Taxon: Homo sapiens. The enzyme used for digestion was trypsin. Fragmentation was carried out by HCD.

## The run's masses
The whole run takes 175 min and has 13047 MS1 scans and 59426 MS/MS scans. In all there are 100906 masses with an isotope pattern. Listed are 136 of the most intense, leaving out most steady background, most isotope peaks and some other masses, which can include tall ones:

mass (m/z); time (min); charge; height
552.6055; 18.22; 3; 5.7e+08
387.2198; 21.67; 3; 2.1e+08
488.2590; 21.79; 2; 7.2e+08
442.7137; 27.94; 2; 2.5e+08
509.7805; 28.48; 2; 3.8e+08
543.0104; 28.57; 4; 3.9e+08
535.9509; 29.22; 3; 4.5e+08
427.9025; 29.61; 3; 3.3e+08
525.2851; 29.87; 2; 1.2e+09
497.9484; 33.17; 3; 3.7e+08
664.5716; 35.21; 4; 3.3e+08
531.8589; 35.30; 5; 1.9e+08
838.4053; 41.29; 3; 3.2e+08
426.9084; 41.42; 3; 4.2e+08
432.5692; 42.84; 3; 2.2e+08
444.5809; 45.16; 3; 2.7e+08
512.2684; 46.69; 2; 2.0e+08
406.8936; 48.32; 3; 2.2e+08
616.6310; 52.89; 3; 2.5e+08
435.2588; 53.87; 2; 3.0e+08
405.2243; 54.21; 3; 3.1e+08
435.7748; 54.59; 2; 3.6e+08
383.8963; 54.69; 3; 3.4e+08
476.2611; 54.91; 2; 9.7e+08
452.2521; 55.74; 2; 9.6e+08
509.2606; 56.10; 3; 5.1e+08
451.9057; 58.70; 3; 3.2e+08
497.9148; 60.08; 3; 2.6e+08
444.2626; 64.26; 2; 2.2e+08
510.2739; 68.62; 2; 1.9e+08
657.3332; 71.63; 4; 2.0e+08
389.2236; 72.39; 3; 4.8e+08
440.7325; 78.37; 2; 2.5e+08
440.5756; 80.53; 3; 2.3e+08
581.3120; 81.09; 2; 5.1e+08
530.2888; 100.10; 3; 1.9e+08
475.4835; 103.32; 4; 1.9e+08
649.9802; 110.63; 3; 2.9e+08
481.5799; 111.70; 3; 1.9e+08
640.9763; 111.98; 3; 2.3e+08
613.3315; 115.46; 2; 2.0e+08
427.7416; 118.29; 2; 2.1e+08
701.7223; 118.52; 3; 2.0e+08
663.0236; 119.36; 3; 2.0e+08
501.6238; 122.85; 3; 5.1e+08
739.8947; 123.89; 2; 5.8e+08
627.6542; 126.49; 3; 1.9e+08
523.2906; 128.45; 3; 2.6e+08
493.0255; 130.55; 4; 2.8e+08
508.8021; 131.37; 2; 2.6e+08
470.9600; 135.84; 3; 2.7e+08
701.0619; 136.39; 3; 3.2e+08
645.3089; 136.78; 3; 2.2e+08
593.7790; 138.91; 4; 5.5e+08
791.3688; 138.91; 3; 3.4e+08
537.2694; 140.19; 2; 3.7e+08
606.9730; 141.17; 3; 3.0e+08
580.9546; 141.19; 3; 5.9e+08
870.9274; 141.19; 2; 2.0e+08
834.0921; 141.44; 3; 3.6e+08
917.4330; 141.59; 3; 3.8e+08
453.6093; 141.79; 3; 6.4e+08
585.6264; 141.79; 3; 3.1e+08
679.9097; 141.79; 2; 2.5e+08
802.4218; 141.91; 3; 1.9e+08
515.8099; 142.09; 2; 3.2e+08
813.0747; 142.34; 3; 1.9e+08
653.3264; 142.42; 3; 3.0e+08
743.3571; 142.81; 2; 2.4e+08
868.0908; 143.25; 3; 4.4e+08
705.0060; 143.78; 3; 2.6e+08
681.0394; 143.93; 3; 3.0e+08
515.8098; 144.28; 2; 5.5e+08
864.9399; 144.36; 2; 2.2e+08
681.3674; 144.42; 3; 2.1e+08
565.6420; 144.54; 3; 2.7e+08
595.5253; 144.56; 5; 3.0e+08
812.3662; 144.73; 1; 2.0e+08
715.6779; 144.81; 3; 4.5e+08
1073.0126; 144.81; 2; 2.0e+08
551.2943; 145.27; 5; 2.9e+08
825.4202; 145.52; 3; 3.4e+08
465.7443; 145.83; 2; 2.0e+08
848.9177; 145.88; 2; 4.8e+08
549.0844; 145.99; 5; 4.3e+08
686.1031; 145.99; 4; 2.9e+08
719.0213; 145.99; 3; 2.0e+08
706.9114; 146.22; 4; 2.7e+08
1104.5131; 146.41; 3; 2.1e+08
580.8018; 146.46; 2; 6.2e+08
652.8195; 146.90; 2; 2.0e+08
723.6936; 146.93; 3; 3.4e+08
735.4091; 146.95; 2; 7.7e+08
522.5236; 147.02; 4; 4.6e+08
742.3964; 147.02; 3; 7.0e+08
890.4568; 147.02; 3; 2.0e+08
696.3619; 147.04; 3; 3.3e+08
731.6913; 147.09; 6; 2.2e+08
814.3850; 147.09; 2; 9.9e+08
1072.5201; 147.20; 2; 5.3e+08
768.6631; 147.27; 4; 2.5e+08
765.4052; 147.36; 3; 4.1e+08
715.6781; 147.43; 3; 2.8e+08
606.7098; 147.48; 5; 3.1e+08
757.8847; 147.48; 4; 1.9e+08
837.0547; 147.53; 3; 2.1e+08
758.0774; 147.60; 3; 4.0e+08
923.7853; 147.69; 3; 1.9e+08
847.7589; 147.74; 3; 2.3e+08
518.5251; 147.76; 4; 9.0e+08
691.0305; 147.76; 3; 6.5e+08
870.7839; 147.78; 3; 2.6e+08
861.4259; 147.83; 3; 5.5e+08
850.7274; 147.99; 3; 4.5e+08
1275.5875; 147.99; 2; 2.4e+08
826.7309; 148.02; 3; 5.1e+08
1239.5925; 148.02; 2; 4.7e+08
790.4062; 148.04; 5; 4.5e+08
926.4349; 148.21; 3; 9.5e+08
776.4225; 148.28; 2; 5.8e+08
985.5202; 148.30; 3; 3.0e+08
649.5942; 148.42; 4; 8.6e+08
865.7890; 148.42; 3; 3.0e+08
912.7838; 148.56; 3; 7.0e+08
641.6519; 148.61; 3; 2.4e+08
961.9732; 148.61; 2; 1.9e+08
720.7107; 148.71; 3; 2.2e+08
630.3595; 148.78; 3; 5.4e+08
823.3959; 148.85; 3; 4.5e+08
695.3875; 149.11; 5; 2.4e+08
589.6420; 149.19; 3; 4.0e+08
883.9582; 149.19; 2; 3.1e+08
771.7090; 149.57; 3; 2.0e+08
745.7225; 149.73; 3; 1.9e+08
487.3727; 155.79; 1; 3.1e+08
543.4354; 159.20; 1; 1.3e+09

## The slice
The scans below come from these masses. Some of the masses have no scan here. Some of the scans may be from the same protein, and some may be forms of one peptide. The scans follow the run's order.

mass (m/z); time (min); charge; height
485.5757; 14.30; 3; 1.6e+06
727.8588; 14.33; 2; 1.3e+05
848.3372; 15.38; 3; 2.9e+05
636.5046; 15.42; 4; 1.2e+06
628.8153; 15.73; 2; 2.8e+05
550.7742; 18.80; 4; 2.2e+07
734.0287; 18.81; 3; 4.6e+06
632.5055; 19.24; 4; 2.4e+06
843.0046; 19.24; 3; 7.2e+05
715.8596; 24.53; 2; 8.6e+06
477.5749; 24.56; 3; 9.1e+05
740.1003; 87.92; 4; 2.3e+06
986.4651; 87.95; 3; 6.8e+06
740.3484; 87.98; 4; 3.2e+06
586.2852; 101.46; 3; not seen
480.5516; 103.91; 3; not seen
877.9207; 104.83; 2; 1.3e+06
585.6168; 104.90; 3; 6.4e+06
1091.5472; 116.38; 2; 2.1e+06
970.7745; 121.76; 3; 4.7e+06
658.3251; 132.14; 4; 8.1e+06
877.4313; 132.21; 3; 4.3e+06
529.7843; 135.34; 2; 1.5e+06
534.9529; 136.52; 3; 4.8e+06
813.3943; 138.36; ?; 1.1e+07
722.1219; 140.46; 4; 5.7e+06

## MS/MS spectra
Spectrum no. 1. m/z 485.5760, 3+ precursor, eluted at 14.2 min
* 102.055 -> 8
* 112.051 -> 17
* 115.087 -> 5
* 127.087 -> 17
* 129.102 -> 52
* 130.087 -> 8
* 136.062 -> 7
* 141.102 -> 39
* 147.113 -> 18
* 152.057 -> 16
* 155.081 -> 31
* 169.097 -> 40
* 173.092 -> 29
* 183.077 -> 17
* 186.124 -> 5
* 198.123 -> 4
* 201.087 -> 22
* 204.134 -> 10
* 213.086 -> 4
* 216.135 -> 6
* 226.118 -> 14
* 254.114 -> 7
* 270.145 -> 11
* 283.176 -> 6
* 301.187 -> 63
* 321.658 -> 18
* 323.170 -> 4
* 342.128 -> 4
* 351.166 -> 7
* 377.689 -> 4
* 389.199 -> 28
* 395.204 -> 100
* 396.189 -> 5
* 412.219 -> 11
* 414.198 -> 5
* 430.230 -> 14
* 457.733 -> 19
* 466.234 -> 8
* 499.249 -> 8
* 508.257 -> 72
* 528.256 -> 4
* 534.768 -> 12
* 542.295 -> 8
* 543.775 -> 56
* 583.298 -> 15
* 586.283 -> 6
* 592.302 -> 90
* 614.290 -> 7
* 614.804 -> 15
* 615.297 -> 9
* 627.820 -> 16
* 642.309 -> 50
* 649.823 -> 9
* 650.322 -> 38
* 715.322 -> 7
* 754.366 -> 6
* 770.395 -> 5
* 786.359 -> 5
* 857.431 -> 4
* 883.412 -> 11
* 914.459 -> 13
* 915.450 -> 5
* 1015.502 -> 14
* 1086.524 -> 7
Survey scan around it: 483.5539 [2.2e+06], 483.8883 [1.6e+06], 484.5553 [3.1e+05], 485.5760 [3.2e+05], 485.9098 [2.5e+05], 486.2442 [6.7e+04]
Interpretation: EAAPATGSKPDEPGK (confidence 0.99)
Source protein: Neuromodulin (GAP43, P17677)
Peak annotations:
- y12+++, 395.20
- y12++, 592.30
- y10++, 508.26
- y3+, 301.19
- y11++, 543.78
- y1-H2O+, 129.10
- y6+, 642.31
- int(AP), 169.10
- int(AP-CO), 141.10
- int(PG), 155.08
- a2+, 173.09
- b2+, 201.09
- y9++, 457.73
- y1+, 147.11
- y6++, 321.66
- b2-H2O+, 183.08
- int(PG-CO), 127.09
- y13++, 627.82
- y12-H2O++, 583.30
- y4+, 430.23
- y10+, 1015.50
- y9+, 914.46
- y11-H2O++, 534.77
- y4-H2O+, 412.22
- int(PAT), 270.15
- y2+, 204.13
- y10-H2O++, 499.25
- a1+, 102.06
- y1-NH3+, 130.09
- int(PATGSK), 542.30
- b4-H2O+, 351.17
- b3-H2O+, 254.11
- y3-H2O+, 283.18
- int(SK), 216.14
- y2-H2O+, 186.12
- int(PATGS), 414.20
- int(PD), 213.09
- y8+, 857.43
- int(PDE), 342.13
- int(SK-H2O), 198.12

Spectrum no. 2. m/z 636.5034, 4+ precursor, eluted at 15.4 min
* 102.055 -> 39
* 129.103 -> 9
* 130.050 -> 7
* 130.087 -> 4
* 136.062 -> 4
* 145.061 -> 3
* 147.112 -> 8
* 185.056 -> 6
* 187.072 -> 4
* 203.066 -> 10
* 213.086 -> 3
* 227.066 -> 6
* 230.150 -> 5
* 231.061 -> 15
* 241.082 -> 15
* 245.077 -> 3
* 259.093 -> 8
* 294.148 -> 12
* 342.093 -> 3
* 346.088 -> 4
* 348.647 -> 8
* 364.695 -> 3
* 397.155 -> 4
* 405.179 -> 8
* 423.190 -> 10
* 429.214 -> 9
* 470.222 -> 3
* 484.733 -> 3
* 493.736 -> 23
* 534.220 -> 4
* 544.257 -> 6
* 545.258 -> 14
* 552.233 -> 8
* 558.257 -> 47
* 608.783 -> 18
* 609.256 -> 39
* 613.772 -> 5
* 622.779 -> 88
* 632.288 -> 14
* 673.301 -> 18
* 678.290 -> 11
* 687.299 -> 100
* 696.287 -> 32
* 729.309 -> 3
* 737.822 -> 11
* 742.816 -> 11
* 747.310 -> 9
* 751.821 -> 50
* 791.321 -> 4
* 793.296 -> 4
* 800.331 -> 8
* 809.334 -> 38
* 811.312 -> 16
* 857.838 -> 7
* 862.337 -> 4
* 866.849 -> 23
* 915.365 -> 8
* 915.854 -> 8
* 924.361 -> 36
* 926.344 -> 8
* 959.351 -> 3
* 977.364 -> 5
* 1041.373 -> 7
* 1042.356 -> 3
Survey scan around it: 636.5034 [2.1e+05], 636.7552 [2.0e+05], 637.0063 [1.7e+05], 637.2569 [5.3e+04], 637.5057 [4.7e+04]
Interpretation: ASRRGAEEEEEEEDDDSGEEM(+15.99)K (confidence 0.99)
Source protein: Dematin (DMTN, Q08495)
Peak annotations:
- b12++, 687.30
- b11++, 622.78
- b13++, 751.82
- b10++, 558.26
- y5+, 609.26
- Imm-E, 102.06
- b14++, 809.33
- b16++, 924.36
- y6+, 696.29
- b15++, 866.85
- b9++, 493.74
- y7+, 811.31
- int(DD), 231.06
- int(EE-H2O), 241.08
- y6-CH4SO+, 632.29
- y5-CH4SO+, 545.26
- y2+, 294.15
- b13-H2O++, 742.82
- b12-H2O++, 678.29
- y3+, 423.19
- int(DS), 203.07
- y1-H2O+, 129.10
- y7-CH4SO+, 747.31
- b8++, 429.21
- int(EE), 259.09
- y3-H2O+, 405.18
- b14-H2O++, 800.33
- y6++, 348.65
- y8+, 926.34
- y1+, 147.11
- y4+, 552.23
- b16-NH3++, 915.85
- b16-H2O++, 915.37
- y9+, 1041.37
- b15-H2O++, 857.84
- int(DS-H2O), 185.06
- int(ED-H2O), 227.07
- b11-H2O++, 613.77
- y9-CH4SO+, 977.36
- y2-CH4SO+, 230.15
- y8-CH4SO+, 862.34
- int(GE), 187.07
- y7-H2O++, 397.16
- y7-H2O+, 793.30
- y4-H2O+, 534.22
- y1-NH3+, 130.09
- int(DDD), 346.09
- b9-H2O++, 484.73
- b7++, 364.70
- int(SG), 145.06
- int(ED), 245.08

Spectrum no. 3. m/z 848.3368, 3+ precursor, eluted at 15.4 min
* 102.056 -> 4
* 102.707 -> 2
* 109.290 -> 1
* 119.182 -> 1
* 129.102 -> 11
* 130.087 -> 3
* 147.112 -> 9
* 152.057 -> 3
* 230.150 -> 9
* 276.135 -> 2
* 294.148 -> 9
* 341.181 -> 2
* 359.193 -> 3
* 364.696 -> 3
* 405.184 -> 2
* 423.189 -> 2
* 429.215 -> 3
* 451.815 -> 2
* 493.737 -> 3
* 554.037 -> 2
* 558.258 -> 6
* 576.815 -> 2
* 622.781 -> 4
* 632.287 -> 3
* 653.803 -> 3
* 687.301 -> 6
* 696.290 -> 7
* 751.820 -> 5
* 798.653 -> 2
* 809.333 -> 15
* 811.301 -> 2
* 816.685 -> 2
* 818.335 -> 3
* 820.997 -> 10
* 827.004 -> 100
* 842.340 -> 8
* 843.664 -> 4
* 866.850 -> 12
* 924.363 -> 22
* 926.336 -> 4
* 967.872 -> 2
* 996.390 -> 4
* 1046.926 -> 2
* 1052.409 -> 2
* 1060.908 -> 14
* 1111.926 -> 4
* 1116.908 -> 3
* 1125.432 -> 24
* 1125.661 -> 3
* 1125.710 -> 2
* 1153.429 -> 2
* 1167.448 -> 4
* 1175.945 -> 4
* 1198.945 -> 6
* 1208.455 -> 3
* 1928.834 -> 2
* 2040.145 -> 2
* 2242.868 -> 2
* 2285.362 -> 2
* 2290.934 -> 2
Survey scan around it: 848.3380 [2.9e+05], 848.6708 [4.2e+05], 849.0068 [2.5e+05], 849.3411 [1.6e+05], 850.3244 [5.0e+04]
Same neutral mass as scan 2, at another charge and at about the same time. Shared peaks include scan 2's b14++, b15++, b16++, y1+, y2+, y3+, y6+ and y8+.
Interpretation: ASRRGAEEEEEEEDDDSGEEM(+15.99)K (confidence 0.99)
Source protein: Dematin (DMTN, Q08495)
Peak annotations:
- prec-CH4SO+++, 827.00
- b20++, 1125.43
- b16++, 924.36
- b14++, 809.33
- b19++, 1060.91
- b15++, 866.85
- y1-H2O+, 129.10
- y2-CH4SO+, 230.15
- y2+, 294.15
- y1+, 147.11
- prec-H2O+++, 842.34
- y6+, 696.29
- b12++, 687.30
- b10++, 558.26
- b21++, 1198.95
- b13++, 751.82
- b18++, 996.39
- b11++, 622.78
- y8+, 926.34
- Imm-E, 102.06
- b7++, 364.70
- b20-NH3++, 1116.91
- y6-CH4SO+, 632.29
- b8++, 429.22
- b9++, 493.74
- y3-CH4SO+, 359.19
- y1-NH3+, 130.09
- y3-H2O+, 405.18
- y3+, 423.19
- b19-NH3++, 1052.41
- b17++, 967.87

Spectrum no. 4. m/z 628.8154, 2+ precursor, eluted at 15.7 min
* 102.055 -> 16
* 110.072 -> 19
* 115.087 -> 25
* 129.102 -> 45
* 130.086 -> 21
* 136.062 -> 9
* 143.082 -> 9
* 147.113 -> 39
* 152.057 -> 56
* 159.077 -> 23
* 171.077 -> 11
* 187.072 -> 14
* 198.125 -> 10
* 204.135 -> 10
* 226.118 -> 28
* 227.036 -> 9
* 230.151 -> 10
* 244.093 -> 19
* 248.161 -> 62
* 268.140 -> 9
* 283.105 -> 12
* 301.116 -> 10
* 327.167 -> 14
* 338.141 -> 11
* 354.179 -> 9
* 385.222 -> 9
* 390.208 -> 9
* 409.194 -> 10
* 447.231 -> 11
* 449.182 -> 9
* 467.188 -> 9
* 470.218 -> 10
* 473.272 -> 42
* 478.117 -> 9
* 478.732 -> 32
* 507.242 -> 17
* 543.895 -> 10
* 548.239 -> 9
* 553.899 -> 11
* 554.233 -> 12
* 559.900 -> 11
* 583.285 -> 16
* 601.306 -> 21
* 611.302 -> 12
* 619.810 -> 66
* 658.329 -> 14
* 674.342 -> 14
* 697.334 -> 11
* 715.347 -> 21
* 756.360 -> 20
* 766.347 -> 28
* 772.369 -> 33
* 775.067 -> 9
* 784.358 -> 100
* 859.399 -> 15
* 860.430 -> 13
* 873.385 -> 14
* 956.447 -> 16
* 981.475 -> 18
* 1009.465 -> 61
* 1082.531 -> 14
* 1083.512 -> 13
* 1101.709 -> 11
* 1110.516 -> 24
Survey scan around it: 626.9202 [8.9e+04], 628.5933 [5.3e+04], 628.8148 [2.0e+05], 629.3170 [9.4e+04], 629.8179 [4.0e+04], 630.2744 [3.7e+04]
Interpretation: (-17.03)-QRESVGGSPQTK (confidence 0.99)
Source protein: Dematin (DMTN, Q08495)
Peak annotations:
- b8+, 784.36
- prec-H2O++, 619.81
- y2+, 248.16
- b10+, 1009.47
- y1-H2O+, 129.10
- y4+, 473.27
- y1+, 147.11
- b8-H2O+, 766.35
- int(PQ), 226.12
- b11+, 1110.52
- y1-NH3+, 130.09
- a8+, 756.36
- a10+, 981.48
- b5+, 583.29
- Imm-E, 102.06
- int(PQT), 327.17
- y7+, 674.34
- int(PQ-CO), 198.13
- y2-H2O+, 230.15
- b2+, 268.14
- b4-NH3+, 467.19

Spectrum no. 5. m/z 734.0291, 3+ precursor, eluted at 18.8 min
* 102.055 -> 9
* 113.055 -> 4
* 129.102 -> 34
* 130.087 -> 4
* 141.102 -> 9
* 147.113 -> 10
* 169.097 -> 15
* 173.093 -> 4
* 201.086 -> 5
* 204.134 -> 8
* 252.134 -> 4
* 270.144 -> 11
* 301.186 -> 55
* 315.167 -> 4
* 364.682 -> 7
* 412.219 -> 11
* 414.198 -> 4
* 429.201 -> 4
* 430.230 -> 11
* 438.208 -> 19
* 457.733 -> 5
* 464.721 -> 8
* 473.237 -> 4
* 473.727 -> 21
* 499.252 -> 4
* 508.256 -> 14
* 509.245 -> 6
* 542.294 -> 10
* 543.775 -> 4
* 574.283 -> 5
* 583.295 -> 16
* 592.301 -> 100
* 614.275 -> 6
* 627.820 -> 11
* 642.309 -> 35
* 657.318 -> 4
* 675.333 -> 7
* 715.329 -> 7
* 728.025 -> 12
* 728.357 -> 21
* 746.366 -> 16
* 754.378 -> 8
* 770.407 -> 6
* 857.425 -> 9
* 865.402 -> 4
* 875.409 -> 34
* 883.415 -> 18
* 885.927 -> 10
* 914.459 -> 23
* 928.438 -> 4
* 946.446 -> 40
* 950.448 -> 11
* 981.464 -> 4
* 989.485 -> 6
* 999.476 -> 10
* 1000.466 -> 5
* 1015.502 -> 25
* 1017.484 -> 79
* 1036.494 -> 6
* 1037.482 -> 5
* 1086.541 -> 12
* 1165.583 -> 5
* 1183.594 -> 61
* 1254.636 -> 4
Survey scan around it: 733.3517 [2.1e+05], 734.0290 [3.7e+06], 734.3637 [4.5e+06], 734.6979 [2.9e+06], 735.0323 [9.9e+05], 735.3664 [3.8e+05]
Against scan 1, the neutral mass is about 745.36 Da heavier. The peaks in common include scan 1's y6+, y9+, y9++, y10+, y10++, y11++, y12++ and y13++. Shifted by that mass: that scan's b2+ to 946.45 (b10+ here).
Interpretation: KGEGTTTAEAAPATGSKPDEPGK (confidence 0.99)
Source protein: Neuromodulin (GAP43, P17677)
Peak annotations:
- y12++, 592.30
- b11+, 1017.48
- y12+, 1183.59
- y3+, 301.19
- b10+, 946.45
- y6+, 642.31
- y1-H2O+, 129.10
- b9+, 875.41
- y10+, 1015.50
- y9+, 914.46
- b10++, 473.73
- prec-NH3+++, 728.36
- b9++, 438.21
- y12-H2O++, 583.30
- b8+, 746.37
- b2-NH3+, 169.10
- y10++, 508.26
- prec-H2O+++, 728.03
- y11+, 1086.54
- y13++, 627.82
- y4-H2O+, 412.22
- int(PAT), 270.14
- y4+, 430.23
- b20++, 950.45
- b19++, 885.93
- y1+, 147.11
- int(PATGSK), 542.29
- b11-H2O+, 999.48
- Imm-E, 102.06
- b10-H2O++, 464.72
- y2+, 204.13
- y16-H2O++, 754.38
- b8-H2O++, 364.68
- b7+, 675.33
- a11+, 989.49
- b11++, 509.25
- y22++, 1036.49
- y7+, 770.41
- b11-NH3+, 1000.47
- y12-H2O+, 1165.58
- b6+, 574.28
- int(AE), 201.09
- y9++, 457.73
- int(PATGS), 414.20
- y10-H2O++, 499.25
- b7-H2O+, 657.32
- y13+, 1254.64
- y1-NH3+, 130.09
- b9-H2O++, 429.20
- int(PAT-H2O), 252.13
- int(TA), 173.09
- b3+, 315.17
- b5+, 473.24
- b10-H2O+, 928.44
- y11++, 543.78

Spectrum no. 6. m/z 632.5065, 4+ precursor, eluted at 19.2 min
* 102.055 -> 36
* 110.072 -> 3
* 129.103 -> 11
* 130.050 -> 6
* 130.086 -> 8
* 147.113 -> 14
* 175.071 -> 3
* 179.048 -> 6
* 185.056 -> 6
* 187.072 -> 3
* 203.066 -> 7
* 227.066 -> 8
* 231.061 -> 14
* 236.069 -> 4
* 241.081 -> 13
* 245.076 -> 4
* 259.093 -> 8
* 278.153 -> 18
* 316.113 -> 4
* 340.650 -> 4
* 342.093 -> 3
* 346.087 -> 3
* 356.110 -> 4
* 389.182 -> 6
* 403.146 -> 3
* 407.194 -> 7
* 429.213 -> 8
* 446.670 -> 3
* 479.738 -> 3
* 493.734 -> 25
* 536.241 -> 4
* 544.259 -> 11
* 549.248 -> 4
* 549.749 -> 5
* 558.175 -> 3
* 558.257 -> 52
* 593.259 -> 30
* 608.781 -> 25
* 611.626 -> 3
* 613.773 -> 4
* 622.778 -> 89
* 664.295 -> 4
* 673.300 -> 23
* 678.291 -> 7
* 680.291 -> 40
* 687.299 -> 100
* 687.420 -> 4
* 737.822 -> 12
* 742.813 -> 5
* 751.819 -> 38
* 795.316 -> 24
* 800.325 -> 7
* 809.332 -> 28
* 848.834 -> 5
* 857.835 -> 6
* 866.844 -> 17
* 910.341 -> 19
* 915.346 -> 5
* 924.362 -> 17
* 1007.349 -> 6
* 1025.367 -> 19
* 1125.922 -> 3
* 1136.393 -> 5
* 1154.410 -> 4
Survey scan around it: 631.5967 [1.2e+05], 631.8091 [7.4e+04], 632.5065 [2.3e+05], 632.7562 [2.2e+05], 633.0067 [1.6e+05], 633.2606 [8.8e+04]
Relative to scan 2, this peptide measures about 15.99 Da lighter. Shared peaks include scan 2's b10++, b11++, b12++, b13++, b14++, b15++, b16++ and y1+. Moved by the same mass: scan 2's y2+ to 278.15, y3+ to 407.19, y4+ to 536.24, y5+ to 593.26, y6+ to 680.29.
Interpretation: ASRRGAEEEEEEEDDDSGEEMK (confidence 0.99)
Source protein: Dematin (DMTN, Q08495)
Peak annotations:
- b12++, 687.30
- b11++, 622.78
- b10++, 558.26
- y6+, 680.29
- b13++, 751.82
- Imm-E, 102.06
- y5+, 593.26
- b14++, 809.33
- b9++, 493.73
- y7+, 795.32
- y8+, 910.34
- y9+, 1025.37
- y2+, 278.15
- b15++, 866.84
- b16++, 924.36
- int(DD), 231.06
- y1+, 147.11
- int(EE-H2O), 241.08
- y1-H2O+, 129.10
- int(EE), 259.09
- y1-NH3+, 130.09
- int(ED-H2O), 227.07
- b8++, 429.21
- b12-H2O++, 678.29
- y3+, 407.19
- int(DS), 203.07
- b14-H2O++, 800.33
- y9-H2O+, 1007.35
- int(DS-H2O), 185.06
- y3-H2O+, 389.18
- b15-H2O++, 857.84
- b13-H2O++, 742.81
- b16-H2O++, 915.35
- y10-H2O+, 1136.39
- b10-H2O++ isotope, 549.75
- y4+, 536.24
- y6++, 340.65
- int(ED), 245.08
- int(GEE), 316.11
- b11-H2O++, 613.77
- y10+, 1154.41
- b10-H2O++, 549.25
- int(SGEE), 403.15
- y8-H2O++, 446.67
- int(GE), 187.07
- int(DS-CO), 175.07
- int(DDD), 346.09

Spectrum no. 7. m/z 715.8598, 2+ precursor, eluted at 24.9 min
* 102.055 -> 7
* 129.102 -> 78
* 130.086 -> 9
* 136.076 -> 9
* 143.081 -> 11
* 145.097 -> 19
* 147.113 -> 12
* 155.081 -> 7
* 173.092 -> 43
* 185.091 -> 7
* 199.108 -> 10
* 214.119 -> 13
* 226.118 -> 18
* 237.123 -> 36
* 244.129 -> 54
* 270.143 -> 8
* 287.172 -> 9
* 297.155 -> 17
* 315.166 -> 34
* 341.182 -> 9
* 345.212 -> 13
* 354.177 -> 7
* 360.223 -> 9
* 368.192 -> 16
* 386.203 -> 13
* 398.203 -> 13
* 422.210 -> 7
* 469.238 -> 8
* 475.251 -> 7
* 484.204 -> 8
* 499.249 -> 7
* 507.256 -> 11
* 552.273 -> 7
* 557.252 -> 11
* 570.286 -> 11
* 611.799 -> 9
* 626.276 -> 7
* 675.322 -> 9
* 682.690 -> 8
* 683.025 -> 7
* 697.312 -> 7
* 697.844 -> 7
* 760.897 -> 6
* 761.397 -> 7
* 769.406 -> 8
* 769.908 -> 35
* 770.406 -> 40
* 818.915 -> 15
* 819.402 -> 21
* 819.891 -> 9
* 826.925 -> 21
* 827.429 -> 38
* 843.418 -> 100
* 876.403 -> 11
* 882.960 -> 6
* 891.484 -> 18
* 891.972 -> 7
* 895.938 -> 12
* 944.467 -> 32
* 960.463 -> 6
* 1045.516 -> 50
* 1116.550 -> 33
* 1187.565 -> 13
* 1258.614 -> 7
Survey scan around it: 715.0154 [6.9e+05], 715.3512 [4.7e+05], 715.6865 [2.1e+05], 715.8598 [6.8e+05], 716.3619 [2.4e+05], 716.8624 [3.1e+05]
Interpretation: TAAAATTPAAEDAAAK (confidence 0.99)
Source protein: Neuromodulin (GAP43, P17677)
Peak annotations:
- y9+, 843.42
- y1-H2O+, 129.10
- b3+, 244.13
- y11+, 1045.52
- b2+, 173.09
- b10+, 827.43
- b4+, 315.17
- y12+, 1116.55
- y10+, 944.47
- a2+, 145.10
- b3-H2O+, 226.12
- b4-H2O+, 297.16
- b5-H2O+, 368.19
- int(AAA), 214.12
- b5+, 386.20
- y1+, 147.11
- b7-H2O+, 570.29
- int(AA), 143.08
- int(TP), 199.11
- y1-NH3+, 130.09
- a4+, 287.17
- int(TPAA), 341.18
- y4+, 360.22
- y7+, 675.32
- int(PAAED), 484.20
- b6-H2O+, 469.24
- int(TPA), 270.14
- y9++, 422.21
- y14+, 1258.61
- Imm-E, 102.06
- b2-H2O+, 155.08
- y5+, 475.25

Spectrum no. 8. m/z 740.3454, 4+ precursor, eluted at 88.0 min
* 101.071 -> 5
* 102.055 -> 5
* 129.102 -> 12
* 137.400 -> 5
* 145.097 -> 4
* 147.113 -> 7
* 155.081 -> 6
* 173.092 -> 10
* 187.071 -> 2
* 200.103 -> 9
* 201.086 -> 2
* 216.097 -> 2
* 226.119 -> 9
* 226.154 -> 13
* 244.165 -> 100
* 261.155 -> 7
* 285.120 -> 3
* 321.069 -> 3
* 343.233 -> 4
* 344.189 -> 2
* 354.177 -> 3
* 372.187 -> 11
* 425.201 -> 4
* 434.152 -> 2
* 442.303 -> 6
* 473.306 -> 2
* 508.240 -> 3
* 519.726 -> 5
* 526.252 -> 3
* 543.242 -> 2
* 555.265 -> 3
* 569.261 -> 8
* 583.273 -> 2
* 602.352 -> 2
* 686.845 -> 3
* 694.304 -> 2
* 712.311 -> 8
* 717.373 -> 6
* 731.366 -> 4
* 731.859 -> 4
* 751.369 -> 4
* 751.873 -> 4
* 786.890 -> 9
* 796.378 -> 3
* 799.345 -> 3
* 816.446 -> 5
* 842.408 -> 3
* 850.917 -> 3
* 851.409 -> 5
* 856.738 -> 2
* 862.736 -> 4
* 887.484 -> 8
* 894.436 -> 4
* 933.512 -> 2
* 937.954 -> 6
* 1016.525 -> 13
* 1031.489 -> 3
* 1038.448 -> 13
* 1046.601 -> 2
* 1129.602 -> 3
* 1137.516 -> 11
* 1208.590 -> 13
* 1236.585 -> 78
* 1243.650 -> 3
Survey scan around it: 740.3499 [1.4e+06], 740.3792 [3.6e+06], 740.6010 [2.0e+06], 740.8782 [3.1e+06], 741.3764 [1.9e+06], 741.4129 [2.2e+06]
Interpretation: ATAQPPTETGESSQAEENIEAVDETKPK as its M+1 isotope (confidence 0.60)
Source protein: Neuromodulin (GAP43, P17677), if the peptide is right
Peak annotations:
- y2+, 244.17
- y9+, 1016.53
- y2-H2O+, 226.15
- y1-H2O+, 129.10
- b4+, 372.19
- y21-NH3++, 1137.52
- b2+, 173.09
- y14++, 786.89
- b3-H2O+, 226.12
- int(AQ), 200.10
- y8+, 887.48
- y1+, 147.11
- y6+, 717.37
- b2-H2O+, 155.08
- y17++, 937.95
- Imm-E, 102.06
- Imm-Q, 101.07
- y7+, 816.45
- y24+++, 862.74
- a2+, 145.10
- y16++, 894.44
- int(PPTE), 425.20
- y13++ isotope, 751.87
- y13++, 751.37
- y11+, 1243.65
- y15-NH3++, 842.41
- b8+, 796.38
- y12++, 686.85
- y15++, 850.92
- int(PPTET), 526.25
- y10+, 1129.60
- b4-H2O+, 354.18
- int(GE), 187.07
- int(SQ), 216.10
- int(PPTETG), 583.27
- y4+, 473.31
- y5+, 602.35
- int(AE), 201.09

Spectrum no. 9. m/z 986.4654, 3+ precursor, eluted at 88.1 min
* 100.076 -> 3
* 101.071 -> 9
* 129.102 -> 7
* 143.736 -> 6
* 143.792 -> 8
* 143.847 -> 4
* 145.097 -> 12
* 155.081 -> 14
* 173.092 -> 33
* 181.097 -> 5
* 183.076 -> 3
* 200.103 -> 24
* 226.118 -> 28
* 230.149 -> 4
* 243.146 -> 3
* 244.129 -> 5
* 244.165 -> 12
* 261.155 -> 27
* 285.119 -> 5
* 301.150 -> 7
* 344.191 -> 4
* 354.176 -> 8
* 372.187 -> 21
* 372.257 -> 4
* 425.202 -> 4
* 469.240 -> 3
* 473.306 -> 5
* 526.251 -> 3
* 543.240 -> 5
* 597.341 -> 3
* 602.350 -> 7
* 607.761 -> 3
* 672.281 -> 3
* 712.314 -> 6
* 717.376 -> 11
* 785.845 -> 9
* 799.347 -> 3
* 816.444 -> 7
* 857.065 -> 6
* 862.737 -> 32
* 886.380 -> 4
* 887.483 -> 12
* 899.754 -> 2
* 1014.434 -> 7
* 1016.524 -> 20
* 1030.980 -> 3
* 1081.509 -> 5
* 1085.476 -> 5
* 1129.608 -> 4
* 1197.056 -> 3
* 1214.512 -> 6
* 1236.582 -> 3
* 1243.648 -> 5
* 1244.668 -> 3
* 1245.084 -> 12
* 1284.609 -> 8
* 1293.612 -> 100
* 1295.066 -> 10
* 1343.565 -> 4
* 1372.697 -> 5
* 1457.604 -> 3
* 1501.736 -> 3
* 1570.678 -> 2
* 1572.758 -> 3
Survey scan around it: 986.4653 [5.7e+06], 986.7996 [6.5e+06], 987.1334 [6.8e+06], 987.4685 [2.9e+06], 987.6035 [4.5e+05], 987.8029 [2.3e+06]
Interpretation: ATAQPPTETGESSQAEENIEAVDETKPK (confidence 0.99)
Source protein: Neuromodulin (GAP43, P17677)
Peak annotations:
- y24++, 1293.61
- b2+, 173.09
- b3-H2O+, 226.12
- int(AQ), 200.10
- b4+, 372.19
- y9+, 1016.52
- b2-H2O+, 155.08
- y23++, 1245.08
- y8+, 887.48
- y2+, 244.17
- a2+, 145.10
- y6+, 717.38
- Imm-Q, 101.07
- b4-H2O+, 354.18
- y24-H2O++, 1284.61
- y5+, 602.35
- y7+, 816.44
- y1-H2O+, 129.10
- int(TAQ), 301.15
- y11+, 1243.65
- y20++, 1081.51
- b3+, 244.13
- y4+, 473.31
- y12+, 1372.70
- y10+, 1129.61
- a4+, 344.19
- int(PPTE), 425.20
- y3+, 372.26
- int(TK), 230.15
- y13+, 1501.74
- b5+, 469.24
- y19++, 1030.98
- int(PPTET), 526.25

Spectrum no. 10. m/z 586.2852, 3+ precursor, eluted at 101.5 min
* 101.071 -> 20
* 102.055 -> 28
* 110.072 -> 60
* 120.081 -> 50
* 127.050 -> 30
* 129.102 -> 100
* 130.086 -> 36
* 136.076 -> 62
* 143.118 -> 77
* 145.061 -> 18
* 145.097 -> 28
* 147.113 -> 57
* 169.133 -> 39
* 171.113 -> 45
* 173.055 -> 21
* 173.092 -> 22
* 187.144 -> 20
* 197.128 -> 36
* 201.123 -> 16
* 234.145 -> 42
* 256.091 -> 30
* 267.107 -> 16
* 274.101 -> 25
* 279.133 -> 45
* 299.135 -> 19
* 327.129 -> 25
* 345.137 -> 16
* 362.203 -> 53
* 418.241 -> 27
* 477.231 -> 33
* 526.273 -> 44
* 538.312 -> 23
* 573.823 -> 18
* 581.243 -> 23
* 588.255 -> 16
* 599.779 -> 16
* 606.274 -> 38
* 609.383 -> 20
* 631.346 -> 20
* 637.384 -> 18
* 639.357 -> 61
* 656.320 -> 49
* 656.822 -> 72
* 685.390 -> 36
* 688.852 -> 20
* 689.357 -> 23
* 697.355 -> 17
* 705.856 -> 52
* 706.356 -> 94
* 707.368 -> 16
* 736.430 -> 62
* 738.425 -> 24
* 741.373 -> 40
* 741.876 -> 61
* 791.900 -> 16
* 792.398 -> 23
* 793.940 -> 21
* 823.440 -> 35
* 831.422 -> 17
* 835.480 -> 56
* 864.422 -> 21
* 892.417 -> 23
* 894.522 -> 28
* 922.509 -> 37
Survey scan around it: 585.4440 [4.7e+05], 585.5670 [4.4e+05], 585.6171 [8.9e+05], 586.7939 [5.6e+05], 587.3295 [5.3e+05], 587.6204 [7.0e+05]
Interpretation: GDTAVLRC(+57.02)YLEDGASK as its M+2 isotope (confidence 0.99)
Source protein: Neuronal growth regulator 1 (NEGR1, Q7Z3B1)
Peak annotations:
- y1-H2O+, 129.10
- y12++ isotope, 706.36
- y11++ isotope, 656.82
- Imm-Y, 136.08
- y13++ isotope, 741.88
- y1+, 147.11
- y4+, 362.20
- y12++, 705.86
- y11++, 656.32
- y2+, 234.15
- y13++, 741.37
- y6+, 606.27
- y1-NH3+, 130.09
- y5+, 477.23
- b3-H2O+, 256.09
- Imm-E, 102.06
- b3+, 274.10
- b4-H2O+, 327.13
- y14++ isotope, 792.40
- y4-NH3++, 173.09
- b2+, 173.06
- a2+, 145.06
- y10++, 599.78
- b4+, 345.14
- y14++, 791.90

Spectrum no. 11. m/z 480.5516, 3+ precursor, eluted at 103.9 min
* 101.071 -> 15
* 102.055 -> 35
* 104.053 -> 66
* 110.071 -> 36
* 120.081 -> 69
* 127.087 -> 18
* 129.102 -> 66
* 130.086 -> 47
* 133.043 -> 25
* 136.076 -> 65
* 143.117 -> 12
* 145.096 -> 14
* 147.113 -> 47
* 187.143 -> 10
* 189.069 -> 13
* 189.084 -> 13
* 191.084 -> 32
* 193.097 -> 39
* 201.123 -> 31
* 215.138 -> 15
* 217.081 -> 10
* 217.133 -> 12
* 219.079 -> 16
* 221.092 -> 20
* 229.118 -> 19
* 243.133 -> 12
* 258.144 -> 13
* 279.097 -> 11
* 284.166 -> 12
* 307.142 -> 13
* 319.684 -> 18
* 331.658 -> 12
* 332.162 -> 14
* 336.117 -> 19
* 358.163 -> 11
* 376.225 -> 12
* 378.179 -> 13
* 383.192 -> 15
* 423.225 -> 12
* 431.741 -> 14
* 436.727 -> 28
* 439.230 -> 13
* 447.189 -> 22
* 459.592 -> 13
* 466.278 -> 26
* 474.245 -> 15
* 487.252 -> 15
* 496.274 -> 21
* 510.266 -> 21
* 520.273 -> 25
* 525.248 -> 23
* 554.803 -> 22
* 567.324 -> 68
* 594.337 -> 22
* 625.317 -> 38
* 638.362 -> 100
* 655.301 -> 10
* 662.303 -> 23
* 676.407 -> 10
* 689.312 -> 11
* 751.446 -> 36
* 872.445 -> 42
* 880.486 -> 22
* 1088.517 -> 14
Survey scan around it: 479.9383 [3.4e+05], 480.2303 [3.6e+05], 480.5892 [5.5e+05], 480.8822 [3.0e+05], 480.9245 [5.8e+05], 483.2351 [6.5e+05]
Interpretation: MGYDTPLHFAC(+57.02)K (confidence 0.99)
Source protein: Ankyrin repeat and LEM domain-containing protein 2 (ANKLE2, Q86XL3)
Peak annotations:
- Imm-F, 120.08
- Imm-M, 104.05
- y1-H2O+, 129.10
- Imm-Y, 136.08
- y1-NH3+, 130.09
- y1+, 147.11
- y7+, 872.45
- Imm-H, 110.07
- y7++, 436.73
- Imm-C(cam), 133.04
- y5+, 662.30
- y4+, 525.25
- int(GYD), 336.12
- y8++, 487.25
- y9+, 1088.52
- y2+, 307.14
- b2+, 189.07
- y3+, 378.18
- y5++, 331.66
Another precursor seems to contribute: M(+15.99)ALDIEIATYRK (3+), giving b2+ 219.08, b3+ 332.16, b4+ 447.19, y3+ 466.28, y4+ 567.32, y5+ 638.36, b6+ 689.31, y6+ 751.45, y7+ 880.49

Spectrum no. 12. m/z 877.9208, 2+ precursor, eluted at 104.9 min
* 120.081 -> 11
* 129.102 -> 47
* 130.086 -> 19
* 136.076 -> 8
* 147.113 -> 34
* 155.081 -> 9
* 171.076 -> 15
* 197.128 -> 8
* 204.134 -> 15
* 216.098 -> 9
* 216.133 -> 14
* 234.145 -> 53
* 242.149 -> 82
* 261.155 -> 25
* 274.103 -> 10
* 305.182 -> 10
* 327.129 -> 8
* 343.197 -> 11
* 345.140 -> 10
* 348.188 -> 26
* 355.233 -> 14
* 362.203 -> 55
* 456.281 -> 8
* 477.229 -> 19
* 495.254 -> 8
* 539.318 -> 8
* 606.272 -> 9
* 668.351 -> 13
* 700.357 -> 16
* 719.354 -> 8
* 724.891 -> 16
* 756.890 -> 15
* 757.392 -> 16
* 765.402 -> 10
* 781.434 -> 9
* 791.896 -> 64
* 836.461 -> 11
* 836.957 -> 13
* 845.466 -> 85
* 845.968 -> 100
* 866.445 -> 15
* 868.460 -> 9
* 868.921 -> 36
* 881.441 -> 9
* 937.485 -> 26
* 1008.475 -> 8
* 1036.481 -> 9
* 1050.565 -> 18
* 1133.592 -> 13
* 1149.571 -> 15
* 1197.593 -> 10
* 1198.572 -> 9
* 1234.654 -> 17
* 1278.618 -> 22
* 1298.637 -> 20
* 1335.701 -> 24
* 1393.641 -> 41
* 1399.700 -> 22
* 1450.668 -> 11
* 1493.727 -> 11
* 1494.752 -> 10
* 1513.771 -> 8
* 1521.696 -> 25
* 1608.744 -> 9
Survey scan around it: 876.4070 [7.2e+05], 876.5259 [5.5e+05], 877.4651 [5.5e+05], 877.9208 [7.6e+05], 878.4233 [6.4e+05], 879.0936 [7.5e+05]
Interpretation: GDTAVLRC(+57.02)YLEDGASK (confidence 0.99)
Source protein: Neuronal growth regulator 1 (NEGR1, Q7Z3B1)
Peak annotations:
- y14++, 791.90
- y4+, 362.20
- y2+, 234.15
- y1-H2O+, 129.10
- b12+, 1393.64
- prec-H2O++, 868.92
- y1+, 147.11
- b14+, 1521.70
- b11+, 1278.62
- y1-NH3+, 130.09
- y5+, 477.23
- b10+, 1149.57
- y2-H2O+, 216.13
- b13+, 1450.67
- y3+, 305.18
- b4+, 345.14
- b3+, 274.10
- y6+, 606.27
- b15+, 1608.74
- b9+, 1036.48
- int(GAS), 216.10
- b4-H2O+, 327.13
- y7+, 719.35
- Imm-Y, 136.08

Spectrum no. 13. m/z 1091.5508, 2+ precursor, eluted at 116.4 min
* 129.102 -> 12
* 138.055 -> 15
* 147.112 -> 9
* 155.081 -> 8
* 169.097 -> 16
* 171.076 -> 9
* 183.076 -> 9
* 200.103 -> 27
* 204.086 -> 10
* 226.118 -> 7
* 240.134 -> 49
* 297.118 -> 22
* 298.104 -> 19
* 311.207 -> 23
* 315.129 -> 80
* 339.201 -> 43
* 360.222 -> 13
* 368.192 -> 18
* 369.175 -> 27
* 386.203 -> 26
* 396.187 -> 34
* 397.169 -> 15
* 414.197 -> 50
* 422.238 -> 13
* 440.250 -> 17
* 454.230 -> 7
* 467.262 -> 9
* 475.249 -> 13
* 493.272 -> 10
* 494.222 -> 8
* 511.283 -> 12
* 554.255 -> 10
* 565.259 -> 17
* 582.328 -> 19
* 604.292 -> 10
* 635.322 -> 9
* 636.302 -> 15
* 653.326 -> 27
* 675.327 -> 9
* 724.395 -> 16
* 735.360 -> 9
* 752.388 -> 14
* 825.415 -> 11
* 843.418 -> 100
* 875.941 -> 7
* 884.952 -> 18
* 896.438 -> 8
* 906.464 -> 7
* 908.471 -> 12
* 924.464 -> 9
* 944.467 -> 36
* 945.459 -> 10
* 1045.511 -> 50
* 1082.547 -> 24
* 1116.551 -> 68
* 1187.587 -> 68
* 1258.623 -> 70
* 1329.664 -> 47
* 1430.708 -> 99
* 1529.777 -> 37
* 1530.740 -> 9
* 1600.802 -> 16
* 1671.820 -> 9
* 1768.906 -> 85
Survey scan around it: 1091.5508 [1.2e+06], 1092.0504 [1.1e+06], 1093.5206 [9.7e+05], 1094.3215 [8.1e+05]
Against scan 7, this peptide measures about 751.38 Da heavier. The peaks in common include that scan's y4+, y5+, y7+, y9+, y10+, y11+, y12+ and y14+.
Interpretation: QADVPAAVTAAAATTPAAEDAAAK (confidence 0.99)
Source protein: Neuromodulin (GAP43, P17677)
Peak annotations:
- y9+, 843.42
- y16+, 1430.71
- y20+, 1768.91
- b3+, 315.13
- y14+, 1258.62
- y13+, 1187.59
- y12+, 1116.55
- b4+, 414.20
- y11+, 1045.51
- int(PAA), 240.13
- y15+, 1329.66
- int(VPAA), 339.20
- y17+, 1529.78
- y10+, 944.47
- b4-H2O+, 396.19
- b2+, 200.10
- int(PAAE), 369.18
- b7+, 653.33
- a4+, 386.20
- prec-H2O++, 1082.55
- b3-H2O+, 297.12
- b3-NH3+, 298.10
- y20++, 884.95
- int(PAAVT), 440.25
- b6-NH3+, 565.26
- int(PA), 169.10
- a8+, 724.40
- y18+, 1600.80
- b4-NH3+, 397.17
- b7-NH3+, 636.30
- b8+, 752.39
- y5+, 475.25
- y4+, 360.22
- y1-H2O+, 129.10
- int(PAAVTA), 511.28
- y9-H2O+, 825.42
- y6+, 604.29
- y7+, 675.33
- y1+, 147.11
- b2-NH3+, 183.08
- b8-NH3+, 735.36
- b5-NH3+, 494.22
- y20-H2O++, 875.94
- b10-H2O+, 906.46

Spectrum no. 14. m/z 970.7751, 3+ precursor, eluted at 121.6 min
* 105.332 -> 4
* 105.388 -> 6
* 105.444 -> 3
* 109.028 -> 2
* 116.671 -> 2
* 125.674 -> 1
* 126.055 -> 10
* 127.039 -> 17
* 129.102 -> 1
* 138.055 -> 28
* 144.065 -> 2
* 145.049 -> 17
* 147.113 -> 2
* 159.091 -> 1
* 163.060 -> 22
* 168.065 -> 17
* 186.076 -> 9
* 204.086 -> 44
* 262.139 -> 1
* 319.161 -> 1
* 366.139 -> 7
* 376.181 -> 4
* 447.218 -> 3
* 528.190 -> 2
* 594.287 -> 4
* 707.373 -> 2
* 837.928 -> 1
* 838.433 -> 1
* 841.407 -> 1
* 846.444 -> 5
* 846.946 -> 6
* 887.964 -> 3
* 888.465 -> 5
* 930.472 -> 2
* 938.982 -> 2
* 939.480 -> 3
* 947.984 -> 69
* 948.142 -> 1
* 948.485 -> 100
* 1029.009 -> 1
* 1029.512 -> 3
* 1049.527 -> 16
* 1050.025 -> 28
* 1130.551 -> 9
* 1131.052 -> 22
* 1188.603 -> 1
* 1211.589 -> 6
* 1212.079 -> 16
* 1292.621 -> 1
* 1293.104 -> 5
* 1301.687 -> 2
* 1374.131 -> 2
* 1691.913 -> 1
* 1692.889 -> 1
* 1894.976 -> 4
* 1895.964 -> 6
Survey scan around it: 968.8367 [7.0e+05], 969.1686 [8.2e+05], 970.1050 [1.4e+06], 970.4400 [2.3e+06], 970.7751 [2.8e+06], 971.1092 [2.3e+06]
Interpretation: GAWLN(+1216.42)RSSIIFAGGDK as its M+2 isotope (confidence 0.90)
Source protein: Neuronal growth regulator 1 (NEGR1, Q7Z3B1)
Peak annotations:
- Y1++ isotope, 948.49
- Y1++, 947.98
- ox HexNAc, 204.09
- ox HexNAc fragment, 138.06
- Y2++ isotope, 1050.03
- Y3++ isotope, 1131.05
- ox HexNAc-2H2O, 168.07
- Y2++, 1049.53
- ox HexNAc-H2O, 186.08
- Y3++, 1130.55
- ox HexHexNAc, 366.14
- Y0++ isotope, 846.95
- Y4++, 1211.59
- Y1+ isotope, 1895.96
- Y0++, 846.44
- Y1+, 1894.98
- y6+, 594.29
- y4+, 376.18
- y5+, 447.22
- ox Hex2HexNAc, 528.19
- y7+, 707.37
- ox HexNAc fragment, 144.07
- y1+, 147.11
- Imm-W, 159.09
- y1-H2O+, 129.10
- y3+, 319.16
- y2+, 262.14

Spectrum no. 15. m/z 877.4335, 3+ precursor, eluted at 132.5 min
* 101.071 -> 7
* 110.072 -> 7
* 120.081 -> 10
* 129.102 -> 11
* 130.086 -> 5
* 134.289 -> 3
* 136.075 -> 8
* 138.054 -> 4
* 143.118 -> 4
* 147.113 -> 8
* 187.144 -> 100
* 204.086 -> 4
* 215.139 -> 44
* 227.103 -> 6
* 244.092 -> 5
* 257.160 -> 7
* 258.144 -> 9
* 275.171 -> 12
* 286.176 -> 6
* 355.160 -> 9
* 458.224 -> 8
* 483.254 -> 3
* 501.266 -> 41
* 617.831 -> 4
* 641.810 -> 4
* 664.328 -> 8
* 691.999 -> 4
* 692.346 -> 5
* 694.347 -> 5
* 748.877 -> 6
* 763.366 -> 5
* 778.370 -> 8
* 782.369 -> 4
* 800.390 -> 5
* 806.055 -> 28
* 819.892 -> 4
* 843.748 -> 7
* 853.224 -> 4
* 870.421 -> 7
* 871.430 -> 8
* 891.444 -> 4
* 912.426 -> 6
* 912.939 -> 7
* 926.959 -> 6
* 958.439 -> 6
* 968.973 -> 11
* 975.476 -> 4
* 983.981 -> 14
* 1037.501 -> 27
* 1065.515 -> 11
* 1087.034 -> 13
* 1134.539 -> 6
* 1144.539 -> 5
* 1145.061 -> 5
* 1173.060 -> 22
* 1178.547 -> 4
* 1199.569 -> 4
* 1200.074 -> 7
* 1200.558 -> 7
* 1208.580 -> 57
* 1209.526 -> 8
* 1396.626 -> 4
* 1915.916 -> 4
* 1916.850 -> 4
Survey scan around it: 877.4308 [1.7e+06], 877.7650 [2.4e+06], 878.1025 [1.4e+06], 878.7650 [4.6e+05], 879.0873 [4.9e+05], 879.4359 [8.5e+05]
Interpretation: TLAGDVHIVRGDFDENLNYPEQK (confidence 0.99)
Source protein: Vacuolar protein sorting-associated protein 29 (VPS29, Q9UBQ0)
Peak annotations:
- a2+, 187.14
- y21++, 1208.58
- b2+, 215.14
- y4+, 501.27
- y21+++, 806.06
- y17++, 1037.50
- y20++, 1173.06
- b18++, 983.98
- y18++, 1087.03
- y2+, 275.17
- b19++, 1065.52
- y1-H2O+, 129.10
- y16++, 968.97
- Imm-F, 120.08
- y2-NH3+, 258.14
- int(PEQ), 355.16
- prec-H2O+++, 871.43
- y5+, 664.33
- y6+, 778.37
- y1+, 147.11
- b5+, 458.22
- Imm-Y, 136.08
- Imm-Q, 101.07
- y21-NH3++, 1200.07
- b16++, 870.42
- y22+++, 843.75
- y2-H2O+, 257.16
- Imm-H, 110.07
- y9+, 1134.54
- y15++, 912.43
- b14++, 748.88
- b17++, 926.96
- b3+, 286.18
- int(PE), 227.10
- int(EN), 244.09
- y1-NH3+, 130.09
- y19++, 1144.54
- b7+, 694.35
- b18-NH3++, 975.48
- b12++, 617.83
- y21-H2O++, 1199.57
- y11+, 1396.63
- y4-H2O+, 483.25

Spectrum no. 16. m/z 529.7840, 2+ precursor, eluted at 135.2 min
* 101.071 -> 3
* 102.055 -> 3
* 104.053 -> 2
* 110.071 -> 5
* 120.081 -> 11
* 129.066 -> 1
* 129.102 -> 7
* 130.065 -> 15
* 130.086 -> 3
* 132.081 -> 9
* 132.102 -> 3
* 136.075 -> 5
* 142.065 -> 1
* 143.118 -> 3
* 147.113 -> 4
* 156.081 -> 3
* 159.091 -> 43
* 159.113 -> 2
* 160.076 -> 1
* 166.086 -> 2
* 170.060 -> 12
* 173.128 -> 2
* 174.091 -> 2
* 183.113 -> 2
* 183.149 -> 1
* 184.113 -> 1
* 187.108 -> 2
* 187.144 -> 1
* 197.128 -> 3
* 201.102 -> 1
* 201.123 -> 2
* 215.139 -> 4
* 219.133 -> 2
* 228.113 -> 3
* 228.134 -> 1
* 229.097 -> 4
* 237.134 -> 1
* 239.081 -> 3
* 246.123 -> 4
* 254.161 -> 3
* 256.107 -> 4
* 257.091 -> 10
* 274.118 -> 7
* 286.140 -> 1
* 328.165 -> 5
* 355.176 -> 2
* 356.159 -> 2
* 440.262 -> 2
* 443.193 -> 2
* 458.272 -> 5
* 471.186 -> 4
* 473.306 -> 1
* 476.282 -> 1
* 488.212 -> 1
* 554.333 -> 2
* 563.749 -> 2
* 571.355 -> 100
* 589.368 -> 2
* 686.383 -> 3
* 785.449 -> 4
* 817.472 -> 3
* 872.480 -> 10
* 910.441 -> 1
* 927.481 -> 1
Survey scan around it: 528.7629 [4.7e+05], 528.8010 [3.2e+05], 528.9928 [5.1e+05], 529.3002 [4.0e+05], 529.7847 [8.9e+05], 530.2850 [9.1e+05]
Interpretation: WSVDPRVSI (confidence 0.99)
Source protein: Neuronal growth regulator 1 (NEGR1, Q7Z3B1)
Peak annotations:
- y5+, 571.36
- Imm-W, 159.09
- y8+, 872.48
- b2+, 274.12
- y7+, 785.45
- b2-H2O+, 256.11
- a2+, 246.12
- y6+, 686.38
- y1+, 132.10
- int(PR), 254.16
- y2-H2O+, 201.12
- y2+, 219.13
- int(SV), 187.11
- int(PRVS), 440.26
- y5-NH3+, 554.33
- b3-H2O+, 355.18
- int(SV-CO), 159.11
- b8-NH3+, 910.44
- b4+, 488.21

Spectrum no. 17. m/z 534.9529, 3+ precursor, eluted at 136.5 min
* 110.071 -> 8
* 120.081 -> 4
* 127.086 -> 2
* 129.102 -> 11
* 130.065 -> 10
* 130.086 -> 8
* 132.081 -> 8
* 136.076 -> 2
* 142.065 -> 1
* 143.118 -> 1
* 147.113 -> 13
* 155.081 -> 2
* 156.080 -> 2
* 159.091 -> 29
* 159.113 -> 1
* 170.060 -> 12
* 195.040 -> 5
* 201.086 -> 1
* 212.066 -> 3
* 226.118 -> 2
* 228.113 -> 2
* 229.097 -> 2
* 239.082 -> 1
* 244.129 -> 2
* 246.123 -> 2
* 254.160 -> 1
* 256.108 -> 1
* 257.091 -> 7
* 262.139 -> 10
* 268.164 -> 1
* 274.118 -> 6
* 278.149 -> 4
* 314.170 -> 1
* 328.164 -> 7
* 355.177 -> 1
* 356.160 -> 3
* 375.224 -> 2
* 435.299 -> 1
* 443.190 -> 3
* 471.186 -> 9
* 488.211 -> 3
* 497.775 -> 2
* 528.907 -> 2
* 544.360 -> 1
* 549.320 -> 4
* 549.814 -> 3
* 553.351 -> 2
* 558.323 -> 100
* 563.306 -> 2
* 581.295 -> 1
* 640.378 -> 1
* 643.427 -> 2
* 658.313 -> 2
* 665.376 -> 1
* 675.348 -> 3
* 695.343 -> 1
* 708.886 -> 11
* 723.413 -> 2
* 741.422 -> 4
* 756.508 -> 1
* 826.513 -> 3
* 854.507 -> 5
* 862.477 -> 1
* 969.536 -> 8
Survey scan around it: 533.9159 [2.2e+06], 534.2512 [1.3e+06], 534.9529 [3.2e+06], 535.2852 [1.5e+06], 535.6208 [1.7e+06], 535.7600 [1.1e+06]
Interpretation: WSVDPRVSISTLN(+0.98)K (confidence 0.99)
Source protein: Neuronal growth regulator 1 (NEGR1, Q7Z3B1)
Peak annotations:
- y10++, 558.32
- Imm-W, 159.09
- y1+, 147.11
- y13++, 708.89
- y1-H2O+, 129.10
- y2+, 262.14
- y1-NH3+, 130.09
- b2+, 274.12
- y10-H2O++, 549.32
- y10-NH3++, 549.81
- b4+, 488.21
- a2+, 246.12
- y2-H2O+, 244.13
- y5+, 563.31
- y3+, 375.22
- int(PRVSIS), 640.38
- y12++, 665.38
- b2-H2O+, 256.11
- b3-H2O+, 355.18
- int(PR), 254.16

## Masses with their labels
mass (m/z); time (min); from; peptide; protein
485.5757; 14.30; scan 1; EAAPATGSKPDEPGK; GAP43
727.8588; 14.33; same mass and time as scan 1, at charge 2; EAAPATGSKPDEPGK; GAP43
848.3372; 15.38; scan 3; ASRRGAEEEEEEEDDDSGEEM(+15.99)K; DMTN
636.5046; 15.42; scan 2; ASRRGAEEEEEEEDDDSGEEM(+15.99)K; DMTN
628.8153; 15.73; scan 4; (-17.03)-QRESVGGSPQTK; DMTN
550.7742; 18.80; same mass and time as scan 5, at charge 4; KGEGTTTAEAAPATGSKPDEPGK; GAP43
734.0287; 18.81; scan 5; KGEGTTTAEAAPATGSKPDEPGK; GAP43
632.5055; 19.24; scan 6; ASRRGAEEEEEEEDDDSGEEMK; DMTN
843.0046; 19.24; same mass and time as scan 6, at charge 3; ASRRGAEEEEEEEDDDSGEEMK; DMTN
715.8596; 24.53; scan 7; TAAAATTPAAEDAAAK; GAP43
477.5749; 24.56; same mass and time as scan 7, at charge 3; TAAAATTPAAEDAAAK; GAP43
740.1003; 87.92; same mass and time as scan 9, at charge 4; ATAQPPTETGESSQAEENIEAVDETKPK; GAP43
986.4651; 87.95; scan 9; ATAQPPTETGESSQAEENIEAVDETKPK; GAP43
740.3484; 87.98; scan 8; ATAQPPTETGESSQAEENIEAVDETKPK as its M+1 isotope (uncertain); GAP43, if the peptide is right
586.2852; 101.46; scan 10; GDTAVLRC(+57.02)YLEDGASK as its M+2 isotope; NEGR1
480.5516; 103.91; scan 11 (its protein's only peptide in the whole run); MGYDTPLHFAC(+57.02)K; ANKLE2 (rests on one peptide)
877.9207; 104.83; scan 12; GDTAVLRC(+57.02)YLEDGASK; NEGR1
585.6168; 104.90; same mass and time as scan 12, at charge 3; GDTAVLRC(+57.02)YLEDGASK; NEGR1
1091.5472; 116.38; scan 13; QADVPAAVTAAAATTPAAEDAAAK; GAP43
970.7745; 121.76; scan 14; GAWLN(+1216.42)RSSIIFAGGDK as its M+2 isotope; NEGR1
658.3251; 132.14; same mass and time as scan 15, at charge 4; TLAGDVHIVRGDFDENLNYPEQK; VPS29
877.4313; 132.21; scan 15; TLAGDVHIVRGDFDENLNYPEQK; VPS29
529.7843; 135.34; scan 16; WSVDPRVSI; NEGR1
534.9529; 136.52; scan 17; WSVDPRVSISTLN(+0.98)K; NEGR1
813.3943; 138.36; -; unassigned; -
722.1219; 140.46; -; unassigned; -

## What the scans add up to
- Scans 1, 5, 7, 9 and 13: 5 peptides of Neuromodulin (GAP43, P17677). These scans cover residues 81-103 and 167-218 of its 238 residues. Scan 8 may belong here too.
- Scans 2, 3, 4 and 6: 2 peptides of Dematin (DMTN, Q08495). These scans cover residues 149-160 and 210-231 of its 405 residues.
- Scans 10, 12, 14, 16 and 17: 4 peptides of Neuronal growth regulator 1 (NEGR1, Q7Z3B1). These scans cover residues 53-98 of its 354 residues.